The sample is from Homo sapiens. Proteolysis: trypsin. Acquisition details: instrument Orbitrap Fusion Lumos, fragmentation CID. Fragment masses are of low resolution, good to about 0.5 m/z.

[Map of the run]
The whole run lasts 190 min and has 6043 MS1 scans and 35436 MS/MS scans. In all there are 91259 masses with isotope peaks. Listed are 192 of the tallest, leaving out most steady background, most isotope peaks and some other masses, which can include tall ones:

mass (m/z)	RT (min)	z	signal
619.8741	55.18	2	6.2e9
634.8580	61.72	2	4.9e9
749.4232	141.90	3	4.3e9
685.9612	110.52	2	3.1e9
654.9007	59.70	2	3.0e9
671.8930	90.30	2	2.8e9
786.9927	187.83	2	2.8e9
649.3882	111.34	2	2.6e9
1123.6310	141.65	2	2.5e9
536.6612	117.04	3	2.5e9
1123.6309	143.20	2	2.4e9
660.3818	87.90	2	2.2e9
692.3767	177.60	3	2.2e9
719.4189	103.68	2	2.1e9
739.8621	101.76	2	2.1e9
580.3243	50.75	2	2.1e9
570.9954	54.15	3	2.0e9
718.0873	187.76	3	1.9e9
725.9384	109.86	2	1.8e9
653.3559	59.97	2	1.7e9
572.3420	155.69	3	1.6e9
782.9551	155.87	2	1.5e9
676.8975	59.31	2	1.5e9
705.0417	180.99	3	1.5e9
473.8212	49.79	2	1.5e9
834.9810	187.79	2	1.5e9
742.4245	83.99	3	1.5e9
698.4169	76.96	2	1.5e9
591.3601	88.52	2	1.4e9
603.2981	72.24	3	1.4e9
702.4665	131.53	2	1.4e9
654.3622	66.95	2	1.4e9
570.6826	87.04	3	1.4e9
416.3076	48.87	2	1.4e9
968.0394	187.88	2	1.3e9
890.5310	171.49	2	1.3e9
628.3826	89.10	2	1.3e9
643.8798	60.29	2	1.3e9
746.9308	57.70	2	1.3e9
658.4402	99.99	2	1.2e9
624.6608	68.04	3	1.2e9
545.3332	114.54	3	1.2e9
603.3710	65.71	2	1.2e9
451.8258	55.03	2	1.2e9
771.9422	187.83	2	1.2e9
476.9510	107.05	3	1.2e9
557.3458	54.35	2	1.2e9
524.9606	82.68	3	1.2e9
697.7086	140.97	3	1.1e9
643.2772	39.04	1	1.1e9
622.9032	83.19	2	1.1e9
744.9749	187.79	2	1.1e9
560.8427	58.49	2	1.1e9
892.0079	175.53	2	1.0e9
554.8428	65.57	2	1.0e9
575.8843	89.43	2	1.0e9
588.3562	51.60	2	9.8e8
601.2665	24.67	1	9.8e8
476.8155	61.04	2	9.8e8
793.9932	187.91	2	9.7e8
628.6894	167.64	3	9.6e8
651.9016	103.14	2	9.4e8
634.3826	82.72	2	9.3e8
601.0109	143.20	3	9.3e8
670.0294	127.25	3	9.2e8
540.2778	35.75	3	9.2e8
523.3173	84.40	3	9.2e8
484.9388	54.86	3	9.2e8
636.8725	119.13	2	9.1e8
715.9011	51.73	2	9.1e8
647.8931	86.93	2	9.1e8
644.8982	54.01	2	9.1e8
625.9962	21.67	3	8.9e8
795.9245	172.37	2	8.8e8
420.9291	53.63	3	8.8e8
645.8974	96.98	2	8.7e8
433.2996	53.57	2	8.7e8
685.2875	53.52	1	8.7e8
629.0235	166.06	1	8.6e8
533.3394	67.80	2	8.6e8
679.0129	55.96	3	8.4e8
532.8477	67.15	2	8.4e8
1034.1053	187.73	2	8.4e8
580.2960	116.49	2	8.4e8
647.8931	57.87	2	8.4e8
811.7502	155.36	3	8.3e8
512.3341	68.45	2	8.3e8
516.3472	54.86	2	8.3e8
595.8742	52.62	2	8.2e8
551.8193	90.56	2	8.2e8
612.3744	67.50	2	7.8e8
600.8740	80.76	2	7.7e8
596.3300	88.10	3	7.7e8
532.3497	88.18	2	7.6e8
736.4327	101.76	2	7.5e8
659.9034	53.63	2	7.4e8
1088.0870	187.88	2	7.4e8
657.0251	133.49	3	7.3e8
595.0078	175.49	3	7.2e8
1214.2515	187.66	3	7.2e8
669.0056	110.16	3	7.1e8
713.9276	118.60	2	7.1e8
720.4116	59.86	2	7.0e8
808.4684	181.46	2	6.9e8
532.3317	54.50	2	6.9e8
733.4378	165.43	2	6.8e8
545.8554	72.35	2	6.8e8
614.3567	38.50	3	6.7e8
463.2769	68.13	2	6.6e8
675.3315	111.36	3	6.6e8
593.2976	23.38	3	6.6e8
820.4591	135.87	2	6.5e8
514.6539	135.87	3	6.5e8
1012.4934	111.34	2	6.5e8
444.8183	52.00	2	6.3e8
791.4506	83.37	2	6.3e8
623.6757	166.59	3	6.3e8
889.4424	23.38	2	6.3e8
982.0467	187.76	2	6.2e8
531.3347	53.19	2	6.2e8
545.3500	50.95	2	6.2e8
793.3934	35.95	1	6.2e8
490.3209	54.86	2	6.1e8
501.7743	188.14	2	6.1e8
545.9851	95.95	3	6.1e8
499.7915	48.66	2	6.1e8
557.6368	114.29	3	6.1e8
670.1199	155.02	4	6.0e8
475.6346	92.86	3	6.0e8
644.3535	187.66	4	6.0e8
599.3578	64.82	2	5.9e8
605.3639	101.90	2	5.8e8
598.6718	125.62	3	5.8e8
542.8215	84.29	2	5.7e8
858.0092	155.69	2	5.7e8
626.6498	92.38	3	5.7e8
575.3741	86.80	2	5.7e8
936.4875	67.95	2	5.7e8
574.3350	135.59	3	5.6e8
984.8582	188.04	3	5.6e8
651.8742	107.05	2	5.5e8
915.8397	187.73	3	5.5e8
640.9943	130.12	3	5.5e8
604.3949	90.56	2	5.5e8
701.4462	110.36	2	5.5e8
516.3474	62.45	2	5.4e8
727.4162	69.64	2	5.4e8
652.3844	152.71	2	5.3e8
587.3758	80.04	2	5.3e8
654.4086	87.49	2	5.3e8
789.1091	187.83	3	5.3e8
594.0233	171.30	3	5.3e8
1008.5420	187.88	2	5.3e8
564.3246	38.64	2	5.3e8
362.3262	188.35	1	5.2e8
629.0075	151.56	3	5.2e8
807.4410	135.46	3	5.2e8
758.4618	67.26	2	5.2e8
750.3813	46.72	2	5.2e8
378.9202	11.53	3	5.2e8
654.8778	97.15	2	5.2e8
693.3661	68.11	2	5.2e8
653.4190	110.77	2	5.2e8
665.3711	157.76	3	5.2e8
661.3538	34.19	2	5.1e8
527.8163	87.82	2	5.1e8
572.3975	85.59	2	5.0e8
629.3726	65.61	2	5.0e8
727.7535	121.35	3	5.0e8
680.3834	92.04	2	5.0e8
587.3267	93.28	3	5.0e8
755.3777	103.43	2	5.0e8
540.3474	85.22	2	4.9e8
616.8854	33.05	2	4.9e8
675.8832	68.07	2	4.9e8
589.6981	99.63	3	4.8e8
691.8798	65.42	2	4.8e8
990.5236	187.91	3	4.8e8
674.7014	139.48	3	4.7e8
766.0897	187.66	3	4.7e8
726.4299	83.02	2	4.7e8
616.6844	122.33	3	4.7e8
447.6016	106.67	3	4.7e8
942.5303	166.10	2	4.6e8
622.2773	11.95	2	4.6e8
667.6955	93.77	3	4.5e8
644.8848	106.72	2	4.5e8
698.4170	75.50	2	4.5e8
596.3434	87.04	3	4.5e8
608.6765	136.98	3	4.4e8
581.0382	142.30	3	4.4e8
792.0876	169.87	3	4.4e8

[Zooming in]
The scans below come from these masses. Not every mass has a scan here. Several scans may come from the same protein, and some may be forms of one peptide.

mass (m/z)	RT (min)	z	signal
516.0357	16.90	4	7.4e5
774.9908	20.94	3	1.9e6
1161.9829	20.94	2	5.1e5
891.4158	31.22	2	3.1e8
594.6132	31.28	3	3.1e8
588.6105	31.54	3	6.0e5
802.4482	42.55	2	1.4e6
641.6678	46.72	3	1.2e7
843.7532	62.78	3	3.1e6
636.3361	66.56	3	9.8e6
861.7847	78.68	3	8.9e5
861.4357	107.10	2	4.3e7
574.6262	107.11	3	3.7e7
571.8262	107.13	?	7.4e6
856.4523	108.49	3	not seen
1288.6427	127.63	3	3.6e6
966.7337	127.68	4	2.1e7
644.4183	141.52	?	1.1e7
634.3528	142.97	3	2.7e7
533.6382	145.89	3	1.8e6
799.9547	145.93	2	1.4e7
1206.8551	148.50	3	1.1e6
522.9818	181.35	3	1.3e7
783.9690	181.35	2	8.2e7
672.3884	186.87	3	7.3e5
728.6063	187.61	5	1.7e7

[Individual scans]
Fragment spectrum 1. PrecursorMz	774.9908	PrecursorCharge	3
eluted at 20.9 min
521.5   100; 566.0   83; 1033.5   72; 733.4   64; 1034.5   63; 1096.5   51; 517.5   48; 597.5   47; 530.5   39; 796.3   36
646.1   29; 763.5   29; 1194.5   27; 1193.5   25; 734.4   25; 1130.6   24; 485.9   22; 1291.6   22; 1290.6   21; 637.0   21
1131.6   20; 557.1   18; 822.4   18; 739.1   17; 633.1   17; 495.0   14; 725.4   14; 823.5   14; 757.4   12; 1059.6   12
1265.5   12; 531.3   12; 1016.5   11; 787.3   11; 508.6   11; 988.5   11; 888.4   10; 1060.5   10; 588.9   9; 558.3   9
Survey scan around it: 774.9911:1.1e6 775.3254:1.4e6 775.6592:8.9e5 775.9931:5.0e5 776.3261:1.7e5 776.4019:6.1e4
Candidate sequences: {"[TMT6plex]-DGSDEPGTAAC[Carbamidomethyl]PNGSFHC[Carbamidomethyl]TN": "90%"}
Protein: Glucosidase 2 subunit beta (PRKCSH, P14314)
Peak identities: 495.0 is b8^2, 517.5 is y9^2, 530.5 is b9^2, 566.0 is b10^2, 597.5 is y10^2, 633.1 is y11^2, 637.0 is b11-18^2, 646.1 is b11^2, 733.4 is b5, 734.4 is b5 iso1, 796.3 is y15^2, 822.4 is y7, 988.5 is b8, 1016.5 is y9-17, 1033.5 is y9, 1059.6 is b9, 1060.5 is b9 iso1, 1130.6 is b10, 1131.6 is b10 iso1, 1193.5 is y10, 1290.6 is b11

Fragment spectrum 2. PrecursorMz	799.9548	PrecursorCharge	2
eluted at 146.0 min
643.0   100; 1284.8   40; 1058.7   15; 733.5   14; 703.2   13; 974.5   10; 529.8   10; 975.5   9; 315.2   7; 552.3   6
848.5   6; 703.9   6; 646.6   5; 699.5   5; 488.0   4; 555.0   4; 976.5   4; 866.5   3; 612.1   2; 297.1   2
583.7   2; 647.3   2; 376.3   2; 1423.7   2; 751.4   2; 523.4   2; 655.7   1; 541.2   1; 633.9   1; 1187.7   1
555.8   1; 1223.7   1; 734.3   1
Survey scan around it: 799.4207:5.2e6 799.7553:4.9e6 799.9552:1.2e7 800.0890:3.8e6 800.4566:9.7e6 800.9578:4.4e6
Candidate sequences: {"NSIPEPIDPLFK[TMT6plex]": "99%"}
Protein: E3 SUMO-protein ligase RanBP2 (RANBP2, P49792) (or a close relative)
Peak identities: 297.1 is b3-18, 315.2 is b3, 376.3 is y1, 529.8 is y7^2, 643.0 is y9^2, 699.5 is y10^2, 733.5 is y4, 734.3 is y4 iso1, 751.4 is b7, 866.5 is b8, 1058.7 is y7, 1187.7 is y8, 1223.7 is b11, 1284.8 is y9

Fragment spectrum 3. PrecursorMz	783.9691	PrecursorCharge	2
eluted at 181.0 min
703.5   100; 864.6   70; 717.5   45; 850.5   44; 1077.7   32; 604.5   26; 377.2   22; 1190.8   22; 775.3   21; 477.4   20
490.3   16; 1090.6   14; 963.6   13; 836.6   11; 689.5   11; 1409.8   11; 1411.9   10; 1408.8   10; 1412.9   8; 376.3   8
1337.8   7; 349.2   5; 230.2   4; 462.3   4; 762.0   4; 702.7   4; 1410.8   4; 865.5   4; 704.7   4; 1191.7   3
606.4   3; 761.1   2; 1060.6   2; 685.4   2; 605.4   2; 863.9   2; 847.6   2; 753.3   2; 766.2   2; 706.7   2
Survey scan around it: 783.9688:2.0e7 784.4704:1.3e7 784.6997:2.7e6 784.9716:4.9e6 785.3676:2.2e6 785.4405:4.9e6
Candidate sequences: {"[TMT6plex]-FINLFPETK[TMT6plex]": "99%"}
Protein: AP-2 complex subunit alpha-1 (AP2A1, O95782)
Peak identities: 349.2 is a1, 376.3 is y1, 377.2 is b1, 462.3 is a2, 477.4 is y2, 490.3 is b2, 604.5 is b3, 605.4 is b3 iso1, 606.4 is y3, 685.4 is y4-18, 689.5 is a4, 703.5 is y4, 717.5 is b4, 775.3 is parent-18^2, 836.6 is a5, 847.6 is b5-17, 850.5 is y5, 864.6 is b5, 865.5 is b5 iso1, 963.6 is y6, 1060.6 is y7-17, 1077.7 is y7, 1090.6 is b7, 1190.8 is y8, 1191.7 is b8

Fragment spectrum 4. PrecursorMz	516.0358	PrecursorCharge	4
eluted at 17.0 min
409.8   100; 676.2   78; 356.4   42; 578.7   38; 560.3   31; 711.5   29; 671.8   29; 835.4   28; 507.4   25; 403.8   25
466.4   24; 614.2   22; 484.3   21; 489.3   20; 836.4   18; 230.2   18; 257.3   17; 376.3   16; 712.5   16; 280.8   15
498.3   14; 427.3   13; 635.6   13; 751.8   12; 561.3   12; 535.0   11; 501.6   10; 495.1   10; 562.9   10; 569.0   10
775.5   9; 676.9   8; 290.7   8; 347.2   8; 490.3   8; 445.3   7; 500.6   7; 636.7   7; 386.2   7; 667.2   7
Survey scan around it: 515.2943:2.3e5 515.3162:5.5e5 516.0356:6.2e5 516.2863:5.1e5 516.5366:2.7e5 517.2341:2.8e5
Candidate sequences: {"[TMT6plex]-C[Carbamidomethyl]VAC[Carbamidomethyl]DASK[TMT6plex]PTHK[TMT6plex]": "99%"}
Protein: E3 SUMO-protein ligase RanBP2 (RANBP2, P49792)
Peak identities: 257.3 is y2^2, 356.4 is y4^2, 376.3 is y1, 386.2 is y6^3, 409.8 is y7^3, 489.3 is b2, 490.3 is b2 iso1, 501.6 is y9^3, 535.0 is y5^2, 560.3 is b3, 561.3 is b3 iso1, 578.7 is y6^2, 614.2 is y7^2 or y3, 671.8 is y8^2, 676.2 is b8^2, 711.5 is y4, 712.5 is y4 iso1, 751.8 is y9^2, 835.4 is b5, 836.4 is b5 iso1

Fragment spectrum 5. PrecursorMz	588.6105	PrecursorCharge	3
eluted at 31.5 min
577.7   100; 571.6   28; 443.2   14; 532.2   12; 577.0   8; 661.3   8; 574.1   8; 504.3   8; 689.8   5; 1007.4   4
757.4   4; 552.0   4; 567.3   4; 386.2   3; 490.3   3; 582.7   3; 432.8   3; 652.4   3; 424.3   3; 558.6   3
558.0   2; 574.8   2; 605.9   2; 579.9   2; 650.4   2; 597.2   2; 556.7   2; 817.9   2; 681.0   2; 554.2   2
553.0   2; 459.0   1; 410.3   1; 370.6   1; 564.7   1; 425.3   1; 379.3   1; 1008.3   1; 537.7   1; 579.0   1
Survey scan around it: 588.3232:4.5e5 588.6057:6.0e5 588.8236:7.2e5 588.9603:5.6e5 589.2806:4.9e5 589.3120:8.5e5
Candidate sequences: {"[TMT6plex]-YEQGT[Dehydrated]GC[Carbamidomethyl]WQGPNR": "85%", "something unlisted": "15%"}
Protein: Glucosidase 2 subunit beta (PRKCSH, P14314)
Peak identities: 386.2 is y3, 424.3 is b6^2, 443.2 is y4, 558.0 is y10^2, 582.7 is parent-18^3, 652.4 is b9-18^2, 661.3 is b9^2, 689.8 is b10^2, 757.4 is y6, 1007.4 is b7, 1008.3 is b7 iso1

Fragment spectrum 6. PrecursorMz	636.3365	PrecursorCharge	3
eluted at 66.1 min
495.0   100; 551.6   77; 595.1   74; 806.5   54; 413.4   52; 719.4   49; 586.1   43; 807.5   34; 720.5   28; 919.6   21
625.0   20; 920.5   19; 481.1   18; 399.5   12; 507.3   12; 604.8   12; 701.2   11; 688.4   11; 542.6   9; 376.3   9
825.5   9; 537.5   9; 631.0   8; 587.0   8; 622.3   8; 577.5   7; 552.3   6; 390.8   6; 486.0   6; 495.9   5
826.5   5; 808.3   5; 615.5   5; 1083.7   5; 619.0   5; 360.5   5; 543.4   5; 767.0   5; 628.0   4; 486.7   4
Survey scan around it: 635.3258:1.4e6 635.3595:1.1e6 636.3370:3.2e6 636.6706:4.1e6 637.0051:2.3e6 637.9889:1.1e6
Candidate sequences: {"[TMT6plex]-IC[Carbamidomethyl]ANHYISPDMK[TMT6plex]": "99%"}
Protein: E3 SUMO-protein ligase RanBP2 (RANBP2, P49792)
Peak identities: 360.5 is y4^2, 376.3 is y1, 413.4 is b5^2, 486.0 is b6-18^2, 495.0 is b6^2, 507.3 is y2, 551.6 is b7^2, 586.1 is b8-18^2, 595.1 is b8^2, 622.3 is y3, 688.4 is b4, 701.2 is b10^2, 719.4 is y4, 720.5 is y4 iso1, 806.5 is y5, 807.5 is y5 iso1, 825.5 is b5, 826.5 is b5 iso1, 919.6 is y6, 1083.7 is b7-18

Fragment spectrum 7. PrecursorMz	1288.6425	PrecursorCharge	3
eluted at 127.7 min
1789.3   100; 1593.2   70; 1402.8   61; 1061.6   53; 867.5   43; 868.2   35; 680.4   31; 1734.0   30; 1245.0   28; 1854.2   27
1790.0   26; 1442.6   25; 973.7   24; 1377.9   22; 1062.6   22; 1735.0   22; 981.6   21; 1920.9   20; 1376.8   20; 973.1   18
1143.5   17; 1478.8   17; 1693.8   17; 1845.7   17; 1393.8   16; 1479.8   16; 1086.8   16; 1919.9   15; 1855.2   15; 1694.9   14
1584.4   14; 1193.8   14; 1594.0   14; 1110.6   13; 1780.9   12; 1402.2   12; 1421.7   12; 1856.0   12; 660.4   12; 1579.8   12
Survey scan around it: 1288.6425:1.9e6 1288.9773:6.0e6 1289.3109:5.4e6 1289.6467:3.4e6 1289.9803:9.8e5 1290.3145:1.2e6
Candidate sequences: {"[TMT6plex]-GSGTGAAGASDTTIK[TMT6plex]PNPENTGPTLEWDNYDLR": "90%"}
Protein: E3 SUMO-protein ligase RanBP2 (RANBP2, P49792) (or a close relative)
Peak identities: 660.4 is b6, 680.4 is y5, 867.5 is b15^2, 973.1 is b17^2, 981.6 is y7, 1061.6 is b11, 1062.6 is b11 iso1, 1110.6 is y8, 1143.5 is b20^2, 1193.8 is b21^2, 1245.0 is y19^2, 1376.8 is b14, 1377.9 is b25^2, 1402.2 is y22^2, 1421.7 is y11, 1442.6 is b26^2, 1478.8 is y12, 1479.8 is y12 iso1, 1579.8 is y13, 1593.2 is b28^2, 1693.8 is y14, 1694.9 is y14 iso1, 1734.0 is b15, 1735.0 is b15 iso1, 1789.3 is y32^2 or b31^2, 1845.7 is b32^2, 1919.9 is y16, 1920.9 is y16 iso1

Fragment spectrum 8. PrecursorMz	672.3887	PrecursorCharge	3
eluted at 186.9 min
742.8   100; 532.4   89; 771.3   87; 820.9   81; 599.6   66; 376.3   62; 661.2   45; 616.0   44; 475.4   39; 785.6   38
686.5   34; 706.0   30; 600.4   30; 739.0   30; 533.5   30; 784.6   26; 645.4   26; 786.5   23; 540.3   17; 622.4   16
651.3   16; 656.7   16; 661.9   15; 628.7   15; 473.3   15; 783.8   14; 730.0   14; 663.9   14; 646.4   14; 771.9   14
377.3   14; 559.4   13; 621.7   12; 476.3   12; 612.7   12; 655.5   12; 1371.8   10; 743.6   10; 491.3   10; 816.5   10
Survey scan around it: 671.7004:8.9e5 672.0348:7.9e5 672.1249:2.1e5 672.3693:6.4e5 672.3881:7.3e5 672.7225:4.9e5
Candidate sequences: {"NNGVLFENQLLQIGVK[TMT6plex]": "90%"}
Protein: AP-2 complex subunit alpha-1 (AP2A1, O95782)
Peak identities: 376.3 is y1, 377.3 is y1 iso1, 475.4 is y2, 476.3 is y2 iso1, 532.4 is y3, 533.5 is y3 iso1, 621.7 is y9^2, 645.4 is y4, 646.4 is y4 iso1, 742.8 is b13^2, 771.3 is b14^2, 816.5 is y12^2, 820.9 is b15^2

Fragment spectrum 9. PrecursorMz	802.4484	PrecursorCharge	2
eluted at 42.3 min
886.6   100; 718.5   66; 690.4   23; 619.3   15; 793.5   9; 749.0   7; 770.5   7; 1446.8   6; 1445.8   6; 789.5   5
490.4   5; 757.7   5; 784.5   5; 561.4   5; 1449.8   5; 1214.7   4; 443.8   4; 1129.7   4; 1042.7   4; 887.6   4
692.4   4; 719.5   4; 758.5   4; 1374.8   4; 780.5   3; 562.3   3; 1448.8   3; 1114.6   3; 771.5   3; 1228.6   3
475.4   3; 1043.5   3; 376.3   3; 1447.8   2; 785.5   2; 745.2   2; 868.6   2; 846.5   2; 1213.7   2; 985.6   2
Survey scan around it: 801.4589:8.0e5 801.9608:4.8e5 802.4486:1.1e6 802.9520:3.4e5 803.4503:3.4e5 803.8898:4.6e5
Candidate sequences: {"[TMT6plex]-SGTSGVPPMAGGK[TMT6plex]": "99%"}
Protein: Kinesin-like protein KIFC1 (KIFC1, Q9BW19)
Peak identities: 376.3 is y1, 443.8 is y7^2, 475.4 is b3, 490.4 is y3, 561.4 is y4, 562.3 is b4, 619.3 is b5, 690.4 is a6, 692.4 is y5, 718.5 is b6, 719.5 is b6 iso1, 789.5 is y6, 793.5 is parent-18^2, 868.6 is y7-18, 886.6 is y7, 887.6 is y7 iso1, 985.6 is y8, 1042.7 is y9, 1043.5 is b9, 1114.6 is b10, 1129.7 is y10, 1213.7 is y11-17, 1228.6 is b12

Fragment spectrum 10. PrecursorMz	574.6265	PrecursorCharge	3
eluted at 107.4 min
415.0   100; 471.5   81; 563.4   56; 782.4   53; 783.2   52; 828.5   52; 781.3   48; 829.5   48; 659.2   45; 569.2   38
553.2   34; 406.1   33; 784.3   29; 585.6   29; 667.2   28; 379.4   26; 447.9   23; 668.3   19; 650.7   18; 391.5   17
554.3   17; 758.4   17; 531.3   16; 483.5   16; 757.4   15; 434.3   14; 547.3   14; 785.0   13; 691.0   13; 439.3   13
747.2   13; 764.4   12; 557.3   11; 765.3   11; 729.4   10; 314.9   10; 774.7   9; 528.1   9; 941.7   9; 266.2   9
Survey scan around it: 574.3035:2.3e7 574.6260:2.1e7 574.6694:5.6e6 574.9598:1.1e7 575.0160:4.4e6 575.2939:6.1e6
Candidate sequences: {"[TMT6plex]-GFPPEAINNFC[Carbamidomethyl]AR": "99%"}
Protein: Glutamine--tRNA ligase (QARS1, P47897)
Peak identities: 391.5 is y6^2, 406.1 is y3, 415.0 is b6^2, 434.3 is b2, 447.9 is y7^2, 471.5 is b7^2, 483.5 is y8^2, 531.3 is b3, 553.2 is y4, 585.6 is b9^2, 659.2 is b10^2, 667.2 is y5, 729.4 is a5, 757.4 is b5, 764.4 is y6-17, 774.7 is b12^2, 781.3 is y6, 828.5 is b6, 941.7 is b7

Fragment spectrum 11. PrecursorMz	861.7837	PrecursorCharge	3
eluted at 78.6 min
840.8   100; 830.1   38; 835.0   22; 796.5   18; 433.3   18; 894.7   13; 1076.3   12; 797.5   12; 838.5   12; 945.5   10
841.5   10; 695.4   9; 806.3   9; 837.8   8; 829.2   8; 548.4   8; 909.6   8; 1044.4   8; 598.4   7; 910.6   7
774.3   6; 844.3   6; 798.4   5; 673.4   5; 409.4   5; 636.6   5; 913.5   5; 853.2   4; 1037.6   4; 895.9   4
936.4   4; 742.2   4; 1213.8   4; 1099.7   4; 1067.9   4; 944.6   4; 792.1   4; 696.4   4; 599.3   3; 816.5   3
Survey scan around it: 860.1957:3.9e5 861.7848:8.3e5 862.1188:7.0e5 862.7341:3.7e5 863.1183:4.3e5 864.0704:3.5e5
Candidate sequences: {"[TMT6plex]-RPDFAQQQAM[Oxidation]QQLTFDGK[TMT6plex]": "99%"}
Protein: pre-mRNA 3' end processing protein WDR33 (WDR33, Q9C0J8)
Peak identities: 433.3 is y2, 548.4 is y3, 598.4 is b3, 599.3 is b3 iso1, 636.6 is b9^2, 695.4 is y4, 696.4 is y4 iso1, 796.5 is y5, 797.5 is y5 iso1, 816.5 is b5, 894.7 is b13^2, 909.6 is y6, 944.6 is b6, 945.5 is b14^2, 1037.6 is y7, 1076.3 is b16^2, 1099.7 is y17^2

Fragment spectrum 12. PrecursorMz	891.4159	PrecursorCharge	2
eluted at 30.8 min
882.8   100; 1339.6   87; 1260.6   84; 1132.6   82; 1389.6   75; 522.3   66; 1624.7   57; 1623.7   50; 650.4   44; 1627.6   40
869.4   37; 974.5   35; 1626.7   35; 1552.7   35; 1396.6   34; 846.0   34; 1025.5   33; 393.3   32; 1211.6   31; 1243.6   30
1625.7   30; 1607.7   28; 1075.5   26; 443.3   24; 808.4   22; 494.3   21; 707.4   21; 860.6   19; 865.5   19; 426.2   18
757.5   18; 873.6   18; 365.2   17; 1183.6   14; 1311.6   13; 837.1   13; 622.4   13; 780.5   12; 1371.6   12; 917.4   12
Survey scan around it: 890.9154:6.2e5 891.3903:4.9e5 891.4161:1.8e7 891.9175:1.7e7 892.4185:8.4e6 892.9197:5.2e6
Relative to scan 5, the neutral mass is about 18.01 Da heavier. The peaks in common include scan 5's y4 and y6. Moved by the same mass: that scan's b7 to 1025.5.
Candidate sequences: {"[TMT6plex]-YEQGTGC[Carbamidomethyl]WQGPNR": "99%"}
Protein: Glucosidase 2 subunit beta (PRKCSH, P14314)
Peak identities: 365.2 is a1, 393.3 is b1, 426.2 is y4-17, 443.3 is y4, 494.3 is a2, 522.3 is b2, 622.4 is a3, 650.4 is b3, 707.4 is b4, 757.5 is y6, 780.5 is a5, 808.4 is b5, 865.5 is b6, 882.8 is parent-18^2, 917.4 is y7, 974.5 is y8, 1025.5 is b7, 1075.5 is y9, 1132.6 is y10, 1183.6 is a8, 1211.6 is b8, 1243.6 is y11-17, 1260.6 is y11, 1311.6 is a9, 1339.6 is b9, 1371.6 is y12-18, 1389.6 is y12, 1396.6 is b10, 1607.7 is b12

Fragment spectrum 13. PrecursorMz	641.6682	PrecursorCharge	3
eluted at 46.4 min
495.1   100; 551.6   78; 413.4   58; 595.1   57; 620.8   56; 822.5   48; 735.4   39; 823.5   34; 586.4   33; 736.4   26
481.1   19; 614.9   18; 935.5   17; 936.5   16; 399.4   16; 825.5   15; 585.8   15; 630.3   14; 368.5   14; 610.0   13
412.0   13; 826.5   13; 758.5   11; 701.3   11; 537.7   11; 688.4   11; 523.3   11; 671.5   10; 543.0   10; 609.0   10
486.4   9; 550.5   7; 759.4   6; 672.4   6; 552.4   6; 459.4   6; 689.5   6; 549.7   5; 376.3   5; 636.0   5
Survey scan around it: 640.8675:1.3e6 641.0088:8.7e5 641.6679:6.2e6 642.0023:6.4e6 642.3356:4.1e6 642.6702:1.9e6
Against scan 6, the neutral mass is about 16.00 Da heavier. Shared peaks include scan 6's b4, b5, b5^2, b6^2, b7^2, b8^2, b10^2 and y1. Shifted by that mass, divided by the ion's charge: that scan's y2 to 523.3, y4 to 735.4, y4^2 to 368.5, y5 to 822.5, y6 to 935.5.
Candidate sequences: {"[TMT6plex]-IC[Carbamidomethyl]ANHYISPDM[Oxidation]K[TMT6plex]": "99%"}
Protein: E3 SUMO-protein ligase RanBP2 (RANBP2, P49792)
Peak identities: 368.5 is y4^2, 376.3 is y1, 412.0 is y5^2, 413.4 is b5^2, 459.4 is y6-18^2, 495.1 is b6^2, 523.3 is y2, 549.7 is y7^2, 551.6 is b7^2, 595.1 is b8^2, 636.0 is parent-18^3, 671.5 is b4-17, 688.4 is b4, 689.5 is b4 iso1, 701.3 is b10^2, 735.4 is y4, 822.5 is y5, 825.5 is b5, 935.5 is y6

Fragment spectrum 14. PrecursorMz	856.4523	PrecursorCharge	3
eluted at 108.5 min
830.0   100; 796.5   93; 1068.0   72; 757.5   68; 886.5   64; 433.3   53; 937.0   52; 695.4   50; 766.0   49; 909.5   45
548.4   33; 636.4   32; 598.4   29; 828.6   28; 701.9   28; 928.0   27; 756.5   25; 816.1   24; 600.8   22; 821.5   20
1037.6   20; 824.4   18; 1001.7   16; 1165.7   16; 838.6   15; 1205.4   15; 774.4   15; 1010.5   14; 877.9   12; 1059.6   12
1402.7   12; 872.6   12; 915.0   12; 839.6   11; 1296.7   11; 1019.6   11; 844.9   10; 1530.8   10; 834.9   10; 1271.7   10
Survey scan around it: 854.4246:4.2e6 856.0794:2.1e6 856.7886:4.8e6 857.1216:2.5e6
Relative to scan 11, the neutral mass is about 15.99 Da lighter. The peaks in common include scan 11's b3, b9^2, y2, y3, y4, y5, y6 and y7. Shifted by that mass, divided by the ion's charge: scan 11's b13^2 to 886.5, b14^2 to 937.0, b16^2 to 1068.0.
Candidate sequences: {"[TMT6plex]-RPDFAQQQAMQQLTFDGK[TMT6plex]": "99%"}
Protein: pre-mRNA 3' end processing protein WDR33 (WDR33, Q9C0J8)
Peak identities: 433.3 is y2, 548.4 is y3, 598.4 is b3, 600.8 is b8^2, 636.4 is b9^2, 695.4 is y4, 701.9 is b10^2, 766.0 is b11^2, 796.5 is y5, 830.0 is b12^2, 886.5 is b13^2, 909.5 is y6, 928.0 is b14-18^2, 937.0 is b14^2, 1001.7 is b15-18^2, 1010.5 is b15^2, 1019.6 is y7-18, 1037.6 is y7, 1068.0 is b16^2, 1165.7 is y8, 1271.7 is b9, 1296.7 is y9, 1402.7 is b10, 1530.8 is b11

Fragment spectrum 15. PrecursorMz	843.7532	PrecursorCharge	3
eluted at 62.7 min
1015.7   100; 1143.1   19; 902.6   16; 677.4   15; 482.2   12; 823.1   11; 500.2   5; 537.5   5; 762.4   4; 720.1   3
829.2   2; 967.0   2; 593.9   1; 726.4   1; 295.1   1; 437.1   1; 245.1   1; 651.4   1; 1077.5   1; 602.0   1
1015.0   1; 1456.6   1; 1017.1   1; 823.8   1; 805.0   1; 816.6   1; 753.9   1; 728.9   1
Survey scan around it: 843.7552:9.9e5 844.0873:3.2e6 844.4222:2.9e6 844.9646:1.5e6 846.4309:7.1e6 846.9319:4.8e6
Candidate sequences: not identified

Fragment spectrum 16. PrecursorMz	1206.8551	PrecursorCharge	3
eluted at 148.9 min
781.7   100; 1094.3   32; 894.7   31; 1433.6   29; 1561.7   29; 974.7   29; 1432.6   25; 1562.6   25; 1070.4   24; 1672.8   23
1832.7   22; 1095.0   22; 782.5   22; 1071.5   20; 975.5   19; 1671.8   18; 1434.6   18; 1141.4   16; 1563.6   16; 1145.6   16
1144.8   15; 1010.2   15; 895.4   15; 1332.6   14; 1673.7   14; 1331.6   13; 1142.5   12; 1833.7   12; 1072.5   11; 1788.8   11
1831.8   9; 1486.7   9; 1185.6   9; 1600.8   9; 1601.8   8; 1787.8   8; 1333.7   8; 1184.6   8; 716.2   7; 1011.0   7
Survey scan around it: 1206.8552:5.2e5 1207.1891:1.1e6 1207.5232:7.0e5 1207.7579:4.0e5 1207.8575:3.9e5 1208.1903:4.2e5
Candidate sequences: {"[TMT6plex]-C[Carbamidomethyl]EYLM[Oxidation]ELM[Oxidation]TPAAC[Carbamidomethyl]PEPPPEAPTEDDHDEL": "90%"}
Protein: Glucosidase 2 subunit beta (PRKCSH, P14314)
Peak identities: 781.7 is y14^2, 894.7 is y16^2, 974.7 is y17^2, 1010.2 is y18^2, 1070.4 is y9, 1094.3 is y20^2, 1141.4 is y10, 1142.5 is y10 iso1, 1144.8 is y21^2, 1184.6 is b7, 1331.6 is b8, 1432.6 is b9, 1561.7 is y14, 1562.6 is y14 iso1, 1600.8 is b11, 1601.8 is b11 iso1, 1671.8 is b12, 1787.8 is y16, 1788.8 is y16 iso1, 1831.8 is b13

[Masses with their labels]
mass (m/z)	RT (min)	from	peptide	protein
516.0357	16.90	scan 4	[TMT6plex]-C[Carbamidomethyl]VAC[Carbamidomethyl]DASK[TMT6plex]PTHK[TMT6plex]	RANBP2
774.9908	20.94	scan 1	[TMT6plex]-DGSDEPGTAAC[Carbamidomethyl]PNGSFHC[Carbamidomethyl]TN	PRKCSH
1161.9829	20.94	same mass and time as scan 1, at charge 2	[TMT6plex]-DGSDEPGTAAC[Carbamidomethyl]PNGSFHC[Carbamidomethyl]TN	PRKCSH
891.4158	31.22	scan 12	[TMT6plex]-YEQGTGC[Carbamidomethyl]WQGPNR	PRKCSH
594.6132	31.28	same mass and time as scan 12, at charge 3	[TMT6plex]-YEQGTGC[Carbamidomethyl]WQGPNR	PRKCSH
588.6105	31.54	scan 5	[TMT6plex]-YEQGT[Dehydrated]GC[Carbamidomethyl]WQGPNR	PRKCSH
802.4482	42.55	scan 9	[TMT6plex]-SGTSGVPPMAGGK[TMT6plex]	KIFC1
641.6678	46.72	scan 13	[TMT6plex]-IC[Carbamidomethyl]ANHYISPDM[Oxidation]K[TMT6plex]	RANBP2
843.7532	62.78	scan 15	unlabelled	-
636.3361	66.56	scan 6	[TMT6plex]-IC[Carbamidomethyl]ANHYISPDMK[TMT6plex]	RANBP2
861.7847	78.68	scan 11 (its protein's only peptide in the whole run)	[TMT6plex]-RPDFAQQQAM[Oxidation]QQLTFDGK[TMT6plex]	WDR33 (rests on one peptide)
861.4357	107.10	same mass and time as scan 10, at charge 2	[TMT6plex]-GFPPEAINNFC[Carbamidomethyl]AR	QARS1
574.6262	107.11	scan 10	[TMT6plex]-GFPPEAINNFC[Carbamidomethyl]AR	QARS1
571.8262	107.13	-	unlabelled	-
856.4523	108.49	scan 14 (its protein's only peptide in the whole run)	[TMT6plex]-RPDFAQQQAMQQLTFDGK[TMT6plex]	WDR33 (rests on one peptide)
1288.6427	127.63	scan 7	[TMT6plex]-GSGTGAAGASDTTIK[TMT6plex]PNPENTGPTLEWDNYDLR	RANBP2 (or a close relative)
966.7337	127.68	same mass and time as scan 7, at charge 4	[TMT6plex]-GSGTGAAGASDTTIK[TMT6plex]PNPENTGPTLEWDNYDLR	RANBP2 (or a close relative)
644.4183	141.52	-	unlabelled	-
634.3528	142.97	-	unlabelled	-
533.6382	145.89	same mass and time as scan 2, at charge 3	NSIPEPIDPLFK[TMT6plex]	RANBP2 (or a close relative)
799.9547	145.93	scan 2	NSIPEPIDPLFK[TMT6plex]	RANBP2 (or a close relative)
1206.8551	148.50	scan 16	[TMT6plex]-C[Carbamidomethyl]EYLM[Oxidation]ELM[Oxidation]TPAAC[Carbamidomethyl]PEPPPEAPTEDDHDEL	PRKCSH
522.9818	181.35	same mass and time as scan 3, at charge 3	[TMT6plex]-FINLFPETK[TMT6plex]	AP2A1
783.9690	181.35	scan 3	[TMT6plex]-FINLFPETK[TMT6plex]	AP2A1
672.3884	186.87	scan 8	NNGVLFENQLLQIGVK[TMT6plex]	AP2A1
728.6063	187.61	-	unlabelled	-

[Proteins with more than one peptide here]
- Scans 1, 5, 12 and 16: 3 peptides of Glucosidase 2 subunit beta (PRKCSH, P14314). These scans cover residues 60-79, 465-477 and 500-528 of its 528 residues.
- Scans 2, 4, 6, 7 and 13: 4 peptides of E3 SUMO-protein ligase RanBP2 (RANBP2, P49792). These scans cover residues 620-631, 1242-1253, 1801-1812 and 2198-2230 of its 3224 residues. 2 of the peptides could also come from a close relative.
- Scans 3 and 8: 2 peptides of AP-2 complex subunit alpha-1 (AP2A1, O95782). These scans cover residues 548-556 and 751-766 of its 977 residues.